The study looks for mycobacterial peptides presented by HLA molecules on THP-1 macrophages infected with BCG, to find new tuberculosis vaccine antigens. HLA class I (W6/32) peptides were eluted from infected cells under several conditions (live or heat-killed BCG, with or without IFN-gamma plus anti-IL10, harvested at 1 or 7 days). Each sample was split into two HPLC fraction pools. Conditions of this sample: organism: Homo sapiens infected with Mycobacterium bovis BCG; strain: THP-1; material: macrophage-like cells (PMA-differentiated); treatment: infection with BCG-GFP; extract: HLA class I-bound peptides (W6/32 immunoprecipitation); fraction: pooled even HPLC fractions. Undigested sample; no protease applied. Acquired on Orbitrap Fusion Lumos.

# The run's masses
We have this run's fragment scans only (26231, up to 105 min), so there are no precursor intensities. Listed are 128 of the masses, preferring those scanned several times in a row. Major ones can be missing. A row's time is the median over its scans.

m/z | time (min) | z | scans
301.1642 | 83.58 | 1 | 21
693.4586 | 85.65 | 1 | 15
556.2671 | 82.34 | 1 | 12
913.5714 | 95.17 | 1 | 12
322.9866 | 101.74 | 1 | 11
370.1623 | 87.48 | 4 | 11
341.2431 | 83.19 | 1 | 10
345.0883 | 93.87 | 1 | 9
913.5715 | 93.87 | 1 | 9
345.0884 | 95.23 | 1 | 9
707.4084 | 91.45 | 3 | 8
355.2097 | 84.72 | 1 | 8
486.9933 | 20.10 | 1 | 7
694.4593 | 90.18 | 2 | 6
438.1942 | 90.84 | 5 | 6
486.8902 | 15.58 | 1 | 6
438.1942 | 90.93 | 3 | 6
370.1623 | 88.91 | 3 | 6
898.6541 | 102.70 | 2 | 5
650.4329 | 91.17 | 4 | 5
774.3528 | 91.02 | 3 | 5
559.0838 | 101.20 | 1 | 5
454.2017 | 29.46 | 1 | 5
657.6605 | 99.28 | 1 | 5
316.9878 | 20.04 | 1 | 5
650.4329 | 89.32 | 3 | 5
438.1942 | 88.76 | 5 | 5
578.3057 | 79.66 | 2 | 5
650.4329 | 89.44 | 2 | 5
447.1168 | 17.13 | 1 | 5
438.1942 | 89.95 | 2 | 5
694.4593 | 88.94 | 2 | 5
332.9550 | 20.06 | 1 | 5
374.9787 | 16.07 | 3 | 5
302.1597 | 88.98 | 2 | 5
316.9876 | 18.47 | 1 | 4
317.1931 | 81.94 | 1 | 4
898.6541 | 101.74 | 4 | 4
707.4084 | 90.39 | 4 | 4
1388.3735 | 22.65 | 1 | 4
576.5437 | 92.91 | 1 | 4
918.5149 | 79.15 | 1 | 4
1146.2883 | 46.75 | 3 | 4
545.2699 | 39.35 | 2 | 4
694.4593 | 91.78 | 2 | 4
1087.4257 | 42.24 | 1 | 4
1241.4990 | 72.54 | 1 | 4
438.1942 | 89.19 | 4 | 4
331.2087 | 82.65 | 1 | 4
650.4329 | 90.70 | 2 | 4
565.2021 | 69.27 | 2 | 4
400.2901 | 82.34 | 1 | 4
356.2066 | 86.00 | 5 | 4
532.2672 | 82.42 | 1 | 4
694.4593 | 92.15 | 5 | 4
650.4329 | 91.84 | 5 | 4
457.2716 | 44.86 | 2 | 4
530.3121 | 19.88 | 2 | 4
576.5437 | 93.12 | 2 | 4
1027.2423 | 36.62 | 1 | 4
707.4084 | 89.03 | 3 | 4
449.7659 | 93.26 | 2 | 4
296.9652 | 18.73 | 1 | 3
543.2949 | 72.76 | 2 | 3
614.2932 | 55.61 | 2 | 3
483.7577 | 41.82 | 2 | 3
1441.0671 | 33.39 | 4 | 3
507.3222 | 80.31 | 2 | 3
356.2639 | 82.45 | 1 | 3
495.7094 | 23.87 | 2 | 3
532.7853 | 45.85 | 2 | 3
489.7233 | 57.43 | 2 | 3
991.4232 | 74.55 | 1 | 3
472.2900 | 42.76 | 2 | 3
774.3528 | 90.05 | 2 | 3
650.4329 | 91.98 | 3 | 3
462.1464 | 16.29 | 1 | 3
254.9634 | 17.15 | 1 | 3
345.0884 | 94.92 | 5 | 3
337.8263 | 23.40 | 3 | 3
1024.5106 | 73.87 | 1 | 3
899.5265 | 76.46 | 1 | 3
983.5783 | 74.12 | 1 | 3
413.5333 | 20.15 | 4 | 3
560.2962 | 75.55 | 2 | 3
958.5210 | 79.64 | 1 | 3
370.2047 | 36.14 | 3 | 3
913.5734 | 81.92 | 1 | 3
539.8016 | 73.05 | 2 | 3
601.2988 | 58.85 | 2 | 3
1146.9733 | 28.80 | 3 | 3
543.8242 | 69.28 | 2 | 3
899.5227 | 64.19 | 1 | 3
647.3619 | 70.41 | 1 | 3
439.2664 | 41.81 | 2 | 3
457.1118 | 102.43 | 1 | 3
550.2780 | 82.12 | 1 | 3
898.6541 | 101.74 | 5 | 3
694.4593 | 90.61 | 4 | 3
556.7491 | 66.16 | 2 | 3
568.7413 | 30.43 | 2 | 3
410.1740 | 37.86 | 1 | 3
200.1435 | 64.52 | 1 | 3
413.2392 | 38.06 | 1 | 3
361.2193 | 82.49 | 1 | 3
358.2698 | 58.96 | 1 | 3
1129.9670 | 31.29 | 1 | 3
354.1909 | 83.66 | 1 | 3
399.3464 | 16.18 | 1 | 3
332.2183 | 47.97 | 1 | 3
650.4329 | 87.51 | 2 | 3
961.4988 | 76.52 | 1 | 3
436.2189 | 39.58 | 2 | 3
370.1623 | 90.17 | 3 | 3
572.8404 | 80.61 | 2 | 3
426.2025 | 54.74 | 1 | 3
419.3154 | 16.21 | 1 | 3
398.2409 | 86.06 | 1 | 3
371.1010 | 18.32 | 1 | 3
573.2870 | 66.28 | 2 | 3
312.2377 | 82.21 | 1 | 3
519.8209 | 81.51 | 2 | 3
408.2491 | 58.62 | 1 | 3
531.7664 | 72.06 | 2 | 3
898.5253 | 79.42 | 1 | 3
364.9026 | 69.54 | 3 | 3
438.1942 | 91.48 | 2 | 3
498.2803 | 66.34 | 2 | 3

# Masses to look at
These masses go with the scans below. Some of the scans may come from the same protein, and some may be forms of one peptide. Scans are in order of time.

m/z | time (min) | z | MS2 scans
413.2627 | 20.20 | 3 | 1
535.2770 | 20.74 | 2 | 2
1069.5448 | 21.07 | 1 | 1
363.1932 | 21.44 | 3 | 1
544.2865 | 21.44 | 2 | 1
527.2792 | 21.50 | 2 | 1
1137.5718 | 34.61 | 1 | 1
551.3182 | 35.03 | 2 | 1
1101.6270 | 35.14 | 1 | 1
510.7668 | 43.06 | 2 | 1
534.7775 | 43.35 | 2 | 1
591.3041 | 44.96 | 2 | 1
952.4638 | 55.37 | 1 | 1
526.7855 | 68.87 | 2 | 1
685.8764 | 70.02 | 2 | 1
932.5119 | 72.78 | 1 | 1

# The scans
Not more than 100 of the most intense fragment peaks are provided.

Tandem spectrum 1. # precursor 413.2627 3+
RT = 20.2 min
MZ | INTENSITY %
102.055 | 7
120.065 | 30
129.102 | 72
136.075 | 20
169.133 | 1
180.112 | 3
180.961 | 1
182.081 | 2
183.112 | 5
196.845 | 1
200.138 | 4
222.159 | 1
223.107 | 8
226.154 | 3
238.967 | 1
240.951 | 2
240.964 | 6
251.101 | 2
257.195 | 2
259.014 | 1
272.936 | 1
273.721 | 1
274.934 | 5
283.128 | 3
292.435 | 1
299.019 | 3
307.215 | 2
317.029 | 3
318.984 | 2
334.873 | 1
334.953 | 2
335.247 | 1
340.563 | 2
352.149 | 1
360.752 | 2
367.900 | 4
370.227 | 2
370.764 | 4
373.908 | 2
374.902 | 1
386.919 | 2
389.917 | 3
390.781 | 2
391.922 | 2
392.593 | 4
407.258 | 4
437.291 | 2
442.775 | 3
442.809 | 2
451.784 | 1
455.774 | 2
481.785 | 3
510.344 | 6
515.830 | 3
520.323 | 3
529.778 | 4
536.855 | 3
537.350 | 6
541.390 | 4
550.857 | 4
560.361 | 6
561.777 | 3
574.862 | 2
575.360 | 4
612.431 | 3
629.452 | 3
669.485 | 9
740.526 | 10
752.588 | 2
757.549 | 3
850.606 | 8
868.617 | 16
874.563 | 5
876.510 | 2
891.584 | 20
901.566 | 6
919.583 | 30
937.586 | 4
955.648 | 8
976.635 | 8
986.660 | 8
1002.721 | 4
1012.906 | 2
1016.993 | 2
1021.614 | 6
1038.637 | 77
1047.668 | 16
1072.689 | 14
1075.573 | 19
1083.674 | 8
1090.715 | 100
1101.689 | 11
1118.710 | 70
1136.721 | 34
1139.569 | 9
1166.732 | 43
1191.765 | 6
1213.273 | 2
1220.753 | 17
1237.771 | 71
Ranked matches:
  AKKRKKKSYT [firm]
Annotation:
  120.065 y1
  283.128 y2
  455.774 y7++
  1038.637 y8
  1166.732 y9
  200.138 b2
  612.431 b5
  740.526 b6
  370.764 b6++
  868.617 b7
  955.648 b8
  1118.710 b9
  102.055 y1-H2O
  352.149 y3-H2O
  1021.614 y8-NH3
  574.862 y9-H2O++
  575.360 y9-NH3++
  183.112 b2-NH3
  850.606 b7-H2O
  1101.689 b9-NH3
  550.857 b9-H2O++
  1090.715 a9
  407.258 precursor-H2O+++
  1237.771 precursor
  541.390 KKRK internal
  136.075 immonium Y

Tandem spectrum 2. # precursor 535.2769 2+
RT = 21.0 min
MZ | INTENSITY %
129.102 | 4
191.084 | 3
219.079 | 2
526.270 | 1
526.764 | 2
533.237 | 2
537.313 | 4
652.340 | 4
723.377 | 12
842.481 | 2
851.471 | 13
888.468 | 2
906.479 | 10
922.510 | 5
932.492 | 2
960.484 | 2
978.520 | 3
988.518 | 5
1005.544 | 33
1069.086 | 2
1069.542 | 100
Ranked matches:
  M[Oxidation]AKADKARY [firm]
Annotation:
  537.313 y4
  652.340 y5
  723.377 y6
  851.471 y7
  922.510 y8
  219.079 b2
  533.237 b5
  888.468 b8
  191.084 a2
  526.270 precursor-H2O++
  526.764 precursor-NH3++
  1069.542 precursor

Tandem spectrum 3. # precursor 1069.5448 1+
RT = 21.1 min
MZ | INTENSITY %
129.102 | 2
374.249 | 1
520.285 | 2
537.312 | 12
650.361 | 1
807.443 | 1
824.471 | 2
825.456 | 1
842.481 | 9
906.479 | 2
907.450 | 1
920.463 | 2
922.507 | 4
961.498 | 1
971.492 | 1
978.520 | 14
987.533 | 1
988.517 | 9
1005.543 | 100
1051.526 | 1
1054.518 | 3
Ranked matches:
  M[Oxidation]AKADKARY [good]
Annotation:
  537.312 y4
  922.507 y8
  520.285 y4-NH3
  824.471 b8-CH4SO
  1005.543 precursor-CH4SO
  1051.526 precursor-H2O

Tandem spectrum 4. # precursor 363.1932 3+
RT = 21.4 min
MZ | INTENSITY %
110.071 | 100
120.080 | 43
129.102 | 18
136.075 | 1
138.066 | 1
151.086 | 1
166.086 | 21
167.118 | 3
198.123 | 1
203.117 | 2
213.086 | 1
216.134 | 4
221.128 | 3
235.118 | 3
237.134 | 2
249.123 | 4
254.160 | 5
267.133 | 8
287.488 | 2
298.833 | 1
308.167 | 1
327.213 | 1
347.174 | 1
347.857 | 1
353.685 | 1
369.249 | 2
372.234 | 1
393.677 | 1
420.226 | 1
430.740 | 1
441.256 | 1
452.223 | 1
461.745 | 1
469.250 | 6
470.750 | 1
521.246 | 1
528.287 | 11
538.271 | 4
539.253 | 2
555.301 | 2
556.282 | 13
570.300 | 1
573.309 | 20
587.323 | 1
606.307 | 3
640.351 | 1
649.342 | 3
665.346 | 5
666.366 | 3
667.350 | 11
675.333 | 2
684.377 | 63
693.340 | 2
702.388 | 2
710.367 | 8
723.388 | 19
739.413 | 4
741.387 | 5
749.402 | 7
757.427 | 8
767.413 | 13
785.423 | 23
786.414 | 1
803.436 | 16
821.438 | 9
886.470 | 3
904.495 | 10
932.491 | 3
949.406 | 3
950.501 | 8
Ranked matches:
  HPRTNSKTF [firm]
Annotation:
  166.086 y1
  267.133 y2
  950.501 y8
  235.118 b2
  606.307 b5
  693.340 b6
  347.174 b6++
  821.438 b7
  461.745 b8++
  249.123 y2-H2O
  932.491 y8-H2O
  675.333 b6-H2O
  665.346 a6
  198.123 SK-H2O internal
  216.134 SK internal
  254.160 PR internal
  469.250 PRTN internal
  556.282 PRTNS internal
  684.377 PRTNSK internal
  110.071 immonium H
  120.080 immonium F

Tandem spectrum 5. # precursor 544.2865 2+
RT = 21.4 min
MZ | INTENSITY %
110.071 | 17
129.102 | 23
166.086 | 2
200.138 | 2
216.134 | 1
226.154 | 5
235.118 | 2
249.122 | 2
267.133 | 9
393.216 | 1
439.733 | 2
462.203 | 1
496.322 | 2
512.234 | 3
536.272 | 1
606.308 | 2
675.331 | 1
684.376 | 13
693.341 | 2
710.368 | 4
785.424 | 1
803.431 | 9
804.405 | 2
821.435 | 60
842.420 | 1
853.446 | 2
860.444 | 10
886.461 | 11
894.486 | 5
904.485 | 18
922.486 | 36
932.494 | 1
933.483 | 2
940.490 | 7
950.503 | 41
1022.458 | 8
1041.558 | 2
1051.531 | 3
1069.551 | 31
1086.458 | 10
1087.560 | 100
The same neutral mass as scan 4, at another charge and at about the same time. The peaks in common include that scan's b2, b5, b6, b7, y1, y2 and y8.
Ranked matches:
  HPRTNSKTF [firm]
Annotation:
  166.086 y1
  267.133 y2
  853.446 y7
  950.503 y8
  235.118 b2
  606.308 b5
  693.341 b6
  821.435 b7
  922.486 b8
  249.122 y2-H2O
  932.494 y8-H2O
  933.483 y8-NH3
  675.331 b6-H2O
  803.431 b7-H2O
  804.405 b7-NH3
  894.486 a8
  1087.560 precursor
  216.134 SK internal
  684.376 PRTNSK internal
  110.071 immonium H

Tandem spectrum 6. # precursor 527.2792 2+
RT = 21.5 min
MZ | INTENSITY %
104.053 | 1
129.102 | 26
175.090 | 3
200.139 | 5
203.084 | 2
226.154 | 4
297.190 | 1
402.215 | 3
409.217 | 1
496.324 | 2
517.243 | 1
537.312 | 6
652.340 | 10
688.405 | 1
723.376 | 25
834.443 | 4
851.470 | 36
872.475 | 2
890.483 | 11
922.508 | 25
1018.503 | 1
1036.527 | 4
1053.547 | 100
Relative to scan 2, this peptide measures about 16.00 Da lighter. The peaks in common include that scan's y4, y5, y6, y7 and y8. Moved by the same mass: that scan's b2 to 203.084, b5 to 517.243, b8 to 872.475.
Ranked matches:
  MAKADKARY [firm]
Annotation:
  409.217 y3
  537.312 y4
  652.340 y5
  723.376 y6
  851.470 y7
  922.508 y8
  203.084 b2
  402.215 b4
  517.243 b5
  872.475 b8
  834.443 y7-NH3
  175.090 a2
  1053.547 precursor
  200.139 AK internal
  104.053 immonium M

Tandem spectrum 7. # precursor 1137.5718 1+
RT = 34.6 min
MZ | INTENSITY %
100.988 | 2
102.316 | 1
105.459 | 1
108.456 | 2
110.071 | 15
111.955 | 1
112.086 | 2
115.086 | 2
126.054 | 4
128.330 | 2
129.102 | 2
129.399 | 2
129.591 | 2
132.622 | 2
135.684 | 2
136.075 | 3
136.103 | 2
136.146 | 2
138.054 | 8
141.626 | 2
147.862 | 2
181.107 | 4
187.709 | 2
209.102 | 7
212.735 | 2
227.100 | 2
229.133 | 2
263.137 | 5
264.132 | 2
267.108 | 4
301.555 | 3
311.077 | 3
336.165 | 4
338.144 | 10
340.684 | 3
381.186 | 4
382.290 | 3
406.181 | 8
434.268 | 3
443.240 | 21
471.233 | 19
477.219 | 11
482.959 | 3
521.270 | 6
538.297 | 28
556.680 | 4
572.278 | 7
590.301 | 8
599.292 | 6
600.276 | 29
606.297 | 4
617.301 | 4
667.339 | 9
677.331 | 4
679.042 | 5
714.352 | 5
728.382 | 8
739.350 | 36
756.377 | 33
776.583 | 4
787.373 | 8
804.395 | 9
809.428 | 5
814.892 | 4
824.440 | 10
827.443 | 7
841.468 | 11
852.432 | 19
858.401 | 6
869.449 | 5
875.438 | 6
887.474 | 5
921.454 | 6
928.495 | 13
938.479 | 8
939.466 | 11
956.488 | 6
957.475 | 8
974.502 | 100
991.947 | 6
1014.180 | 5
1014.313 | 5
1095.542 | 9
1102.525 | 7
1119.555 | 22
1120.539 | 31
Ranked matches:
  YVAHERLSY [firm]
Annotation:
  538.297 y4
  667.339 y5
  804.395 y6
  875.438 y7
  974.502 y8
  263.137 b2
  471.233 b4
  600.276 b5
  756.377 b6
  869.449 b7
  956.488 b8
  521.270 y4-NH3
  787.373 y6-NH3
  858.401 y7-NH3
  957.475 y8-NH3
  739.350 b6-NH3
  852.432 b7-NH3
  938.479 b8-H2O
  939.466 b8-NH3
  443.240 a4
  572.278 a5
  728.382 a6
  841.468 a7
  928.495 a8
  1119.555 precursor-H2O
  1120.539 precursor-NH3
  181.107 AH-CO internal
  209.102 AH internal
  267.108 HE internal
  338.144 AHE internal
  110.071 immonium H
  112.086 immonium R-NH3
  136.075 immonium Y

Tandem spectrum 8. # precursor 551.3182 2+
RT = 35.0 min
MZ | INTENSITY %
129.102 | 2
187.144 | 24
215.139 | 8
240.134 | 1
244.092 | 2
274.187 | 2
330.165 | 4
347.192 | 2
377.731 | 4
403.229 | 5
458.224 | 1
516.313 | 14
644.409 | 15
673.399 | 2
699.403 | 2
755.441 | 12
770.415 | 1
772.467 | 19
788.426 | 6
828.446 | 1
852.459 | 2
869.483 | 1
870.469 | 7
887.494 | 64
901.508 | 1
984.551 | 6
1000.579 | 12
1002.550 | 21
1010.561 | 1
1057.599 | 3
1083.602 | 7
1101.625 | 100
Ranked matches:
  TLDQKIERV [firm]
Annotation:
  274.187 y2
  403.229 y3
  516.313 y4
  644.409 y5
  772.467 y6
  887.494 y7
  1000.579 y8
  215.139 b2
  330.165 b3
  458.224 b4
  699.403 b6
  828.446 b7
  984.551 b8
  755.441 y6-NH3
  377.731 y6-H2O++
  869.483 y7-H2O
  870.469 y7-NH3
  187.144 a2
  1101.625 precursor
  244.092 DQ internal

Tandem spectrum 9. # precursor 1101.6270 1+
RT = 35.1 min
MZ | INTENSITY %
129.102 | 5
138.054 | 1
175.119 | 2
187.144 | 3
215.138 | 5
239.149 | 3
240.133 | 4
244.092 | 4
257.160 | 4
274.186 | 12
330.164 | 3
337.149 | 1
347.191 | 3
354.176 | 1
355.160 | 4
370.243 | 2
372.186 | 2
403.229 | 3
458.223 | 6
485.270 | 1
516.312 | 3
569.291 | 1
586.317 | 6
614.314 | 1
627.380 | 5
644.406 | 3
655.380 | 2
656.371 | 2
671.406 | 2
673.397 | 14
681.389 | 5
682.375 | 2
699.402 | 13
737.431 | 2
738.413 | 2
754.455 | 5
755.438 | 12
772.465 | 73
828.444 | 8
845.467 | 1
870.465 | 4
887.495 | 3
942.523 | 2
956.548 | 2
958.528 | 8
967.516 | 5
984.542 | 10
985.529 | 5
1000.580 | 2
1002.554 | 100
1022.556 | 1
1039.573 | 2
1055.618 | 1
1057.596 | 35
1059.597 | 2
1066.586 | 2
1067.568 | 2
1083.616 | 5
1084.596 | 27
The same neutral mass as scan 8, in a different charge state and at about the same time. Recurring here: that scan's b8, y2, y3, y4, y5, y6, y7 and y8.
Ranked matches:
  TLDQKIERV [firm]
Annotation:
  274.186 y2
  403.229 y3
  516.312 y4
  644.406 y5
  772.465 y6
  887.495 y7
  1000.580 y8
  215.138 b2
  330.164 b3
  458.223 b4
  586.317 b5
  699.402 b6
  828.444 b7
  984.542 b8
  627.380 y5-NH3
  754.455 y6-H2O
  755.438 y6-NH3
  870.465 y7-NH3
  569.291 b5-NH3
  681.389 b6-H2O
  682.375 b6-NH3
  967.516 b8-NH3
  187.144 a2
  671.406 a6
  956.548 a8
  1083.616 precursor-H2O
  1084.596 precursor-NH3
  244.092 DQ internal
  257.160 QK internal
  370.243 QKI internal
  372.186 DQK internal
  485.270 LDQK internal

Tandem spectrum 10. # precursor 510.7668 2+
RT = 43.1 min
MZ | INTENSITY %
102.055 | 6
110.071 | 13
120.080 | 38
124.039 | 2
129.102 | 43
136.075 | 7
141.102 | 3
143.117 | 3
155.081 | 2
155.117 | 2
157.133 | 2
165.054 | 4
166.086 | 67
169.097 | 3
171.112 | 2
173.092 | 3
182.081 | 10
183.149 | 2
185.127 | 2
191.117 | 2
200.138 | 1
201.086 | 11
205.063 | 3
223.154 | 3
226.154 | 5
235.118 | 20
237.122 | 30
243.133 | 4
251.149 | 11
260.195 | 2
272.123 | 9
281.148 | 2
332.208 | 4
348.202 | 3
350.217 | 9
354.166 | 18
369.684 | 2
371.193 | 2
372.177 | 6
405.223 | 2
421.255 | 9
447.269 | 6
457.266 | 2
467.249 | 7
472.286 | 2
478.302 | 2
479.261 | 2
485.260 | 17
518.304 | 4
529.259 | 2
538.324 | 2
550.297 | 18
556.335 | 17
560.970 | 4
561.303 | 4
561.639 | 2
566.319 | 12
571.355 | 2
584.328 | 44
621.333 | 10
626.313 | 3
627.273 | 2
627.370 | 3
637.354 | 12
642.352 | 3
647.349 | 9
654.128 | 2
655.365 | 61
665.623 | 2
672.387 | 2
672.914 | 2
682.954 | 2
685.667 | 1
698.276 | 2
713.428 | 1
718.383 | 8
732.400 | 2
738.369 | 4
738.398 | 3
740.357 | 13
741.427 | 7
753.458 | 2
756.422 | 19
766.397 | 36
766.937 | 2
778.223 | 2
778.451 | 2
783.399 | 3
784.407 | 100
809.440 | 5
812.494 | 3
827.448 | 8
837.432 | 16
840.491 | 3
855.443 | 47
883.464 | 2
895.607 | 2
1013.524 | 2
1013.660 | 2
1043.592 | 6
Ranked matches:
  HPHLVAEAF [firm]
Annotation:
  166.086 y1
  237.122 y2
  883.464 y8
  235.118 b2
  372.177 b3
  485.260 b4
  243.133 b4++
  584.328 b5
  655.365 b6
  784.407 b7
  855.443 b8
  354.166 b3-H2O
  467.249 b4-H2O
  566.319 b5-H2O
  637.354 b6-H2O
  766.397 b7-H2O
  837.432 b8-H2O
  457.266 a4
  556.335 a5
  627.370 a6
  827.448 a8
  143.117 VA-CO internal
  171.112 VA internal
  173.092 AE-CO internal
  201.086 AE internal
  223.154 HL-CO internal
  251.149 HL internal
  272.123 AEA internal
  348.202 PHL internal
  350.217 HLV internal
  371.193 VAEA internal
  421.255 HLVA internal
  447.269 PHLV internal
  518.304 PHLVA internal
  647.349 PHLVAE internal
  102.055 immonium E
  110.071 immonium H
  120.080 immonium F

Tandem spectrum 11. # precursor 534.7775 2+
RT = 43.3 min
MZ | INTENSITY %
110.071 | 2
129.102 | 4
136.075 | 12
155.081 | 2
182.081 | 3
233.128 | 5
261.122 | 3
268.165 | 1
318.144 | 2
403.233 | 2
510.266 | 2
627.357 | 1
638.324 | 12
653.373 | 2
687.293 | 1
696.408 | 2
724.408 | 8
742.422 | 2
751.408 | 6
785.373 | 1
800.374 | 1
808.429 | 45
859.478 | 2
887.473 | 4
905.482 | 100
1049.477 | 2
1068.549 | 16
Ranked matches:
  YPGIQRTAY [firm]
Annotation:
  182.081 y1
  510.266 y4
  638.324 y5
  751.408 y6
  808.429 y7
  905.482 y8
  261.122 b2
  318.144 b3
  887.473 b8
  233.128 a2
  859.478 a8
  1068.549 precursor
  155.081 PG internal
  268.165 PGI internal
  653.373 PGIQRT internal
  136.075 immonium Y

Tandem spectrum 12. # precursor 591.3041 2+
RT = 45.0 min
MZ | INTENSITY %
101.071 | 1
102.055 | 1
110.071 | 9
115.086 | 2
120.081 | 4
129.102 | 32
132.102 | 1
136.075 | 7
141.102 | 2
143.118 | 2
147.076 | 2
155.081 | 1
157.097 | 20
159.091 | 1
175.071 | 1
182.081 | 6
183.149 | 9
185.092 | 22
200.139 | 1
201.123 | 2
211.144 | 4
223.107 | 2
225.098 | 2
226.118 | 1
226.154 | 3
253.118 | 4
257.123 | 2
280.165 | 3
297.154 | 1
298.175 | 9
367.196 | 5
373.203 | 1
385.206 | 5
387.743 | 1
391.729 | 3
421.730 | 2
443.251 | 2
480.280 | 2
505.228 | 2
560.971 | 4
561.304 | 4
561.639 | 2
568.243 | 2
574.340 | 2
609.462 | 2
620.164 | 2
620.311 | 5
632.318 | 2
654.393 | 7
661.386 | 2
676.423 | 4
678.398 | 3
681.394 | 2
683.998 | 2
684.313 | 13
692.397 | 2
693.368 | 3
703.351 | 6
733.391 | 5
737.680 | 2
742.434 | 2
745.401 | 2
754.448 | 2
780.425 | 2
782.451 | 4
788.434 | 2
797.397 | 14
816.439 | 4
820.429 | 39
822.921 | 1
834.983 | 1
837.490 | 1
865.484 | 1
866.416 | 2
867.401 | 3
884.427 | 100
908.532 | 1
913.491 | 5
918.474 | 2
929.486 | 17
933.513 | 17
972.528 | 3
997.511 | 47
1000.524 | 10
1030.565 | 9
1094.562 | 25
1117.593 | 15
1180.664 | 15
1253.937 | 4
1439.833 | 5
Ranked matches:
  SPISIRQM[Oxidation]AY [firm]
Annotation:
  182.081 y1
  253.118 y2
  684.313 y5
  797.397 y6
  884.427 y7
  997.511 y8
  1094.562 y9
  185.092 b2
  298.175 b3
  385.206 b4
  654.393 b6
  782.451 b7
  391.729 b7++
  929.486 b8
  1000.524 b9
  620.311 y5-CH4SO
  820.429 y7-CH4SO
  866.416 y7-H2O
  867.401 y7-NH3
  933.513 y8-CH4SO
  1030.565 y9-CH4SO
  280.165 b3-H2O
  367.196 b4-H2O
  480.280 b5-H2O
  865.484 b8-CH4SO
  157.097 a2
  972.528 a9
  183.149 PI-CO internal
  201.123 IS internal
  211.144 PI internal
  101.071 immonium Q
  136.075 immonium Y

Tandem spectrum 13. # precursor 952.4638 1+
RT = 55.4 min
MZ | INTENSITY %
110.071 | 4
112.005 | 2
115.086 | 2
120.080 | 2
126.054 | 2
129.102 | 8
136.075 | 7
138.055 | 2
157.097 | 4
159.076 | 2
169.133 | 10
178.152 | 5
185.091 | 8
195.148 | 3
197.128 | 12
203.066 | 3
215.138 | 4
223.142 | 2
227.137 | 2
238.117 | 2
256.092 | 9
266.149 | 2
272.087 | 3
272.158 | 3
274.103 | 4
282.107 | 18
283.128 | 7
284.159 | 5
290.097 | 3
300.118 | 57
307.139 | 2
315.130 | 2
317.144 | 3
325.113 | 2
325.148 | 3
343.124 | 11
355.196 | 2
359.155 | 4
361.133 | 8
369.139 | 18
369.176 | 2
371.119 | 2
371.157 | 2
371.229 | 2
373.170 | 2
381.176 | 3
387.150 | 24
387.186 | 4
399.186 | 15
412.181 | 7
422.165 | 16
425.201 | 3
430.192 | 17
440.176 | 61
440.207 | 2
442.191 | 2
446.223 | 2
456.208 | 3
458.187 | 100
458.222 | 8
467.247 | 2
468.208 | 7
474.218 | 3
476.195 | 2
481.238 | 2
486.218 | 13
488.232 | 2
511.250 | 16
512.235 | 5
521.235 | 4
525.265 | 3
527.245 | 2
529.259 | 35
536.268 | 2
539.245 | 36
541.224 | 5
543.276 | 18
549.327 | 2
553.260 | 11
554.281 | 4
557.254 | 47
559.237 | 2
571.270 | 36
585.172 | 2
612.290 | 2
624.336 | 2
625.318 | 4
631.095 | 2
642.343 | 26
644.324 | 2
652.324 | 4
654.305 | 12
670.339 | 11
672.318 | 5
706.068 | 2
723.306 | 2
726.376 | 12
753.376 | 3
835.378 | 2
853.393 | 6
Ranked matches:
  VPSDSAITY [firm]
Annotation:
  283.128 y2
  467.247 y4
  554.281 y5
  853.393 y8
  197.128 b2
  284.159 b3
  399.186 b4
  486.218 b5
  557.254 b6
  670.339 b7
  536.268 y5-H2O
  835.378 y8-H2O
  381.176 b4-H2O
  468.208 b5-H2O
  539.245 b6-H2O
  652.324 b7-H2O
  753.376 b8-H2O
  169.133 a2
  458.222 a5
  529.259 a6
  642.343 a7
  256.092 DSA-H2O internal
  272.087 SDS-H2O internal
  272.158 SAI internal
  274.103 DSA internal
  282.107 PSD-H2O internal
  290.097 SDS internal
  300.118 PSD internal
  361.133 SDSA internal
  387.150 PSDS internal
  387.186 DSAI internal
  458.187 PSDSA internal
  571.270 PSDSAI internal
  136.075 immonium Y

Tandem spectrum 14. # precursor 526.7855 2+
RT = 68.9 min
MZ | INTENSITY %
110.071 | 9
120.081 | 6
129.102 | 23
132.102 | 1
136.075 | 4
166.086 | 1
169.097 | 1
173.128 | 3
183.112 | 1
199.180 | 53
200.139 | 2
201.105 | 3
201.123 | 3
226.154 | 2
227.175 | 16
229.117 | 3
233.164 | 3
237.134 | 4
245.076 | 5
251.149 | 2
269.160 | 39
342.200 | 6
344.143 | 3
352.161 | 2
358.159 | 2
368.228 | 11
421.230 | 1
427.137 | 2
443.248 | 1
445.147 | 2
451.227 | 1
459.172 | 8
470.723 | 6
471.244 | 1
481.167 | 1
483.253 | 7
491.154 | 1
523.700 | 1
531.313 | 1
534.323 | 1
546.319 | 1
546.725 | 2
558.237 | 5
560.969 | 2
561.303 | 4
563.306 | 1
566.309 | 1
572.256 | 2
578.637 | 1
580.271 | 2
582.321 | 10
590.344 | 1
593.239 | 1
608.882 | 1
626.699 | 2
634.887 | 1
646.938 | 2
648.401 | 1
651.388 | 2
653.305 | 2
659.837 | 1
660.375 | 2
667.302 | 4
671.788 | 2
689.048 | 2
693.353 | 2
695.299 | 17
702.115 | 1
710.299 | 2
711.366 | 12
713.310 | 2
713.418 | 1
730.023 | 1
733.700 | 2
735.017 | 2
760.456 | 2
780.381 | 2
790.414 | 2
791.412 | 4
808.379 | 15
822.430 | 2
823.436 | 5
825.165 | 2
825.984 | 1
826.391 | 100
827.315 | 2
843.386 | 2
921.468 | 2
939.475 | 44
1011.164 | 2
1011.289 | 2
Ranked matches:
  ILDEVDVHI [firm]
Annotation:
  132.102 y1
  269.160 y2
  368.228 y3
  483.253 y4
  582.321 y5
  711.366 y6
  826.391 y7
  939.475 y8
  227.175 b2
  342.200 b3
  471.244 b4
  921.468 b8
  251.149 y2-H2O
  693.353 y6-H2O
  808.379 y7-H2O
  199.180 a2
  443.248 a4
  201.123 LD-CO internal
  229.117 LD internal
  237.134 VH internal
  245.076 DE internal
  344.143 DEV internal
  352.161 DVH internal
  358.159 LDE internal
  451.227 VDVH internal
  459.172 DEVD internal
  110.071 immonium H

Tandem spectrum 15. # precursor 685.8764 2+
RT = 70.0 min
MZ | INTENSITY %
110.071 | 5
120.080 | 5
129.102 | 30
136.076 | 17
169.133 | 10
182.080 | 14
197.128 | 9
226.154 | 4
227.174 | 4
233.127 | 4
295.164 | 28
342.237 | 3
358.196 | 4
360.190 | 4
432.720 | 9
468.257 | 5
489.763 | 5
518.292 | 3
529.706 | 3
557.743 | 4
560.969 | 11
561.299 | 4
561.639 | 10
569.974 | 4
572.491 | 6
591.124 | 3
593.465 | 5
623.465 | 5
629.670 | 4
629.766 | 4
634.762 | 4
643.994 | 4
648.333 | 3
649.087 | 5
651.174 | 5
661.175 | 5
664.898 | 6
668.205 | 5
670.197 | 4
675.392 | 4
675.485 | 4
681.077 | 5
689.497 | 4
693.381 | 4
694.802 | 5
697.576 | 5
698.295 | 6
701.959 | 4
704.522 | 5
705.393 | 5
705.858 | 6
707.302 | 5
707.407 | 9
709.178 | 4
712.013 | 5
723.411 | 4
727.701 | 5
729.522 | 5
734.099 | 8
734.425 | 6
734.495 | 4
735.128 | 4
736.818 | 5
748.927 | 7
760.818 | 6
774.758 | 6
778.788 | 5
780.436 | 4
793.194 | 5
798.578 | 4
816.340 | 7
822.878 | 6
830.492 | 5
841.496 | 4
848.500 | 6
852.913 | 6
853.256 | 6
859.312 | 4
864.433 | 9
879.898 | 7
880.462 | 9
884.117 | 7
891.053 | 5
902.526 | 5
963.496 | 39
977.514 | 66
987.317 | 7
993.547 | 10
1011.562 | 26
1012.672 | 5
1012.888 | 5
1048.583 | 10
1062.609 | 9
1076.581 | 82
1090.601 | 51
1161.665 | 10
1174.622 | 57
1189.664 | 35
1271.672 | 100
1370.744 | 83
Ranked matches:
  VPYYNRGLILY [firm]
Annotation:
  182.080 y1
  295.164 y2
  848.500 y7
  1011.562 y8
  1174.622 y9
  1271.672 y10
  197.128 b2
  360.190 b3
  963.496 b8
  1076.581 b9
  1189.664 b10
  169.133 a2
  1048.583 a9
  1161.665 a10
  1370.744 precursor
  136.076 immonium Y

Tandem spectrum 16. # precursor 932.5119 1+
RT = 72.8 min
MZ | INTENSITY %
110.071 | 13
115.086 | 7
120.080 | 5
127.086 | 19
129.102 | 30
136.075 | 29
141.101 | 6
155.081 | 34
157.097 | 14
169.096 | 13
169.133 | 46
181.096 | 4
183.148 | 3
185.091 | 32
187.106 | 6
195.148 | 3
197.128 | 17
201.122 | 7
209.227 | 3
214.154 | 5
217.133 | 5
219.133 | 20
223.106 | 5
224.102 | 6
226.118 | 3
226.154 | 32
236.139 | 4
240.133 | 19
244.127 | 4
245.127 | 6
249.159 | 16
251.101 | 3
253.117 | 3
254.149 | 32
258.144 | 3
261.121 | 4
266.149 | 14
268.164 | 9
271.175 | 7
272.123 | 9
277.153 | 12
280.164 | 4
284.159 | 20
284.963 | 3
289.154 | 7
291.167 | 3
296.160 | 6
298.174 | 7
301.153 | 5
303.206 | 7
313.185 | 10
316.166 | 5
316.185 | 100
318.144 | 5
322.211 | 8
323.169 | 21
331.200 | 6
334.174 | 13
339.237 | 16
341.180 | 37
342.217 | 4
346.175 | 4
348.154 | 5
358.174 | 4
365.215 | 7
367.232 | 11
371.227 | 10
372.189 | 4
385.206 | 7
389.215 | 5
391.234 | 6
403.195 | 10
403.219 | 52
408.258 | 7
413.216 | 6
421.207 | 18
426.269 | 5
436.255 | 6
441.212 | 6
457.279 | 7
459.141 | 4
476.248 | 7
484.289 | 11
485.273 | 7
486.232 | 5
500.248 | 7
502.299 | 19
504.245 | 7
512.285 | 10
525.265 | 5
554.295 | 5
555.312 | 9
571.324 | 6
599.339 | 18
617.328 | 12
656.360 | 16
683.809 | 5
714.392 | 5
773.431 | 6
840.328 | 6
Ranked matches:
  YLGPVSPSL [good]
  VSFSPVPSL [speculative]
The fragments do not clearly separate these candidates.
Annotation, taking the likeliest candidate:
  219.133 y2
  316.185 y3
  403.219 y4
  599.339 y6
  656.360 y7
  277.153 b2
  334.174 b3
  617.328 b6
  201.122 y2-H2O
  298.174 y3-H2O
  385.206 y4-H2O
  413.216 b4-H2O
  512.285 b5-H2O
  249.159 a2
  254.149 GPV internal
  266.149 PVS-H2O internal
  268.164 LGP internal
  272.123 SPS internal
  284.159 PVS internal
  341.180 GPVS internal
  367.232 LGPV internal
  136.075 immonium Y

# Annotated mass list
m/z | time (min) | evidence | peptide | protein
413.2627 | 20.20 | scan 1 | AKKRKKKSYT | RPS27A
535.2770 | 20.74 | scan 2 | M[Oxidation]AKADKARY | HMGB1
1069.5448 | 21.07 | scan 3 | M[Oxidation]AKADKARY | HMGB1
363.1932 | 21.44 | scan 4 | HPRTNSKTF | OSBPL8
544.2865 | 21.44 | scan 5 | HPRTNSKTF | OSBPL8
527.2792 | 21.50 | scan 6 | MAKADKARY | HMGB1
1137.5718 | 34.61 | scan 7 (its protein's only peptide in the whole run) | YVAHERLSY | TWIST1 (or a close relative) (rests on one peptide)
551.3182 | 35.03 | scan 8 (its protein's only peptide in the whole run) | TLDQKIERV | EMILIN2 (rests on one peptide)
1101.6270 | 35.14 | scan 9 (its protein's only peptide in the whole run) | TLDQKIERV | EMILIN2 (rests on one peptide)
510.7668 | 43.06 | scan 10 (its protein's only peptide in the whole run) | HPHLVAEAF | SPOPL (rests on one peptide)
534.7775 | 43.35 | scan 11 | YPGIQRTAY | DTX3L
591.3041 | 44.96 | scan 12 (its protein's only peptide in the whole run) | SPISIRQM[Oxidation]AY | APH1A (rests on one peptide)
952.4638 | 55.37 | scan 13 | VPSDSAITY | NCOR2
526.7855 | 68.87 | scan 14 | ILDEVDVHI | VPS52
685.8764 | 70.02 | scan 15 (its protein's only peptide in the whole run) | VPYYNRGLILY | TTC32 (rests on one peptide)
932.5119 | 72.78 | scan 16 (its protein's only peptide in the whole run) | YLGPVSPSL | MBNL1 (rests on one peptide)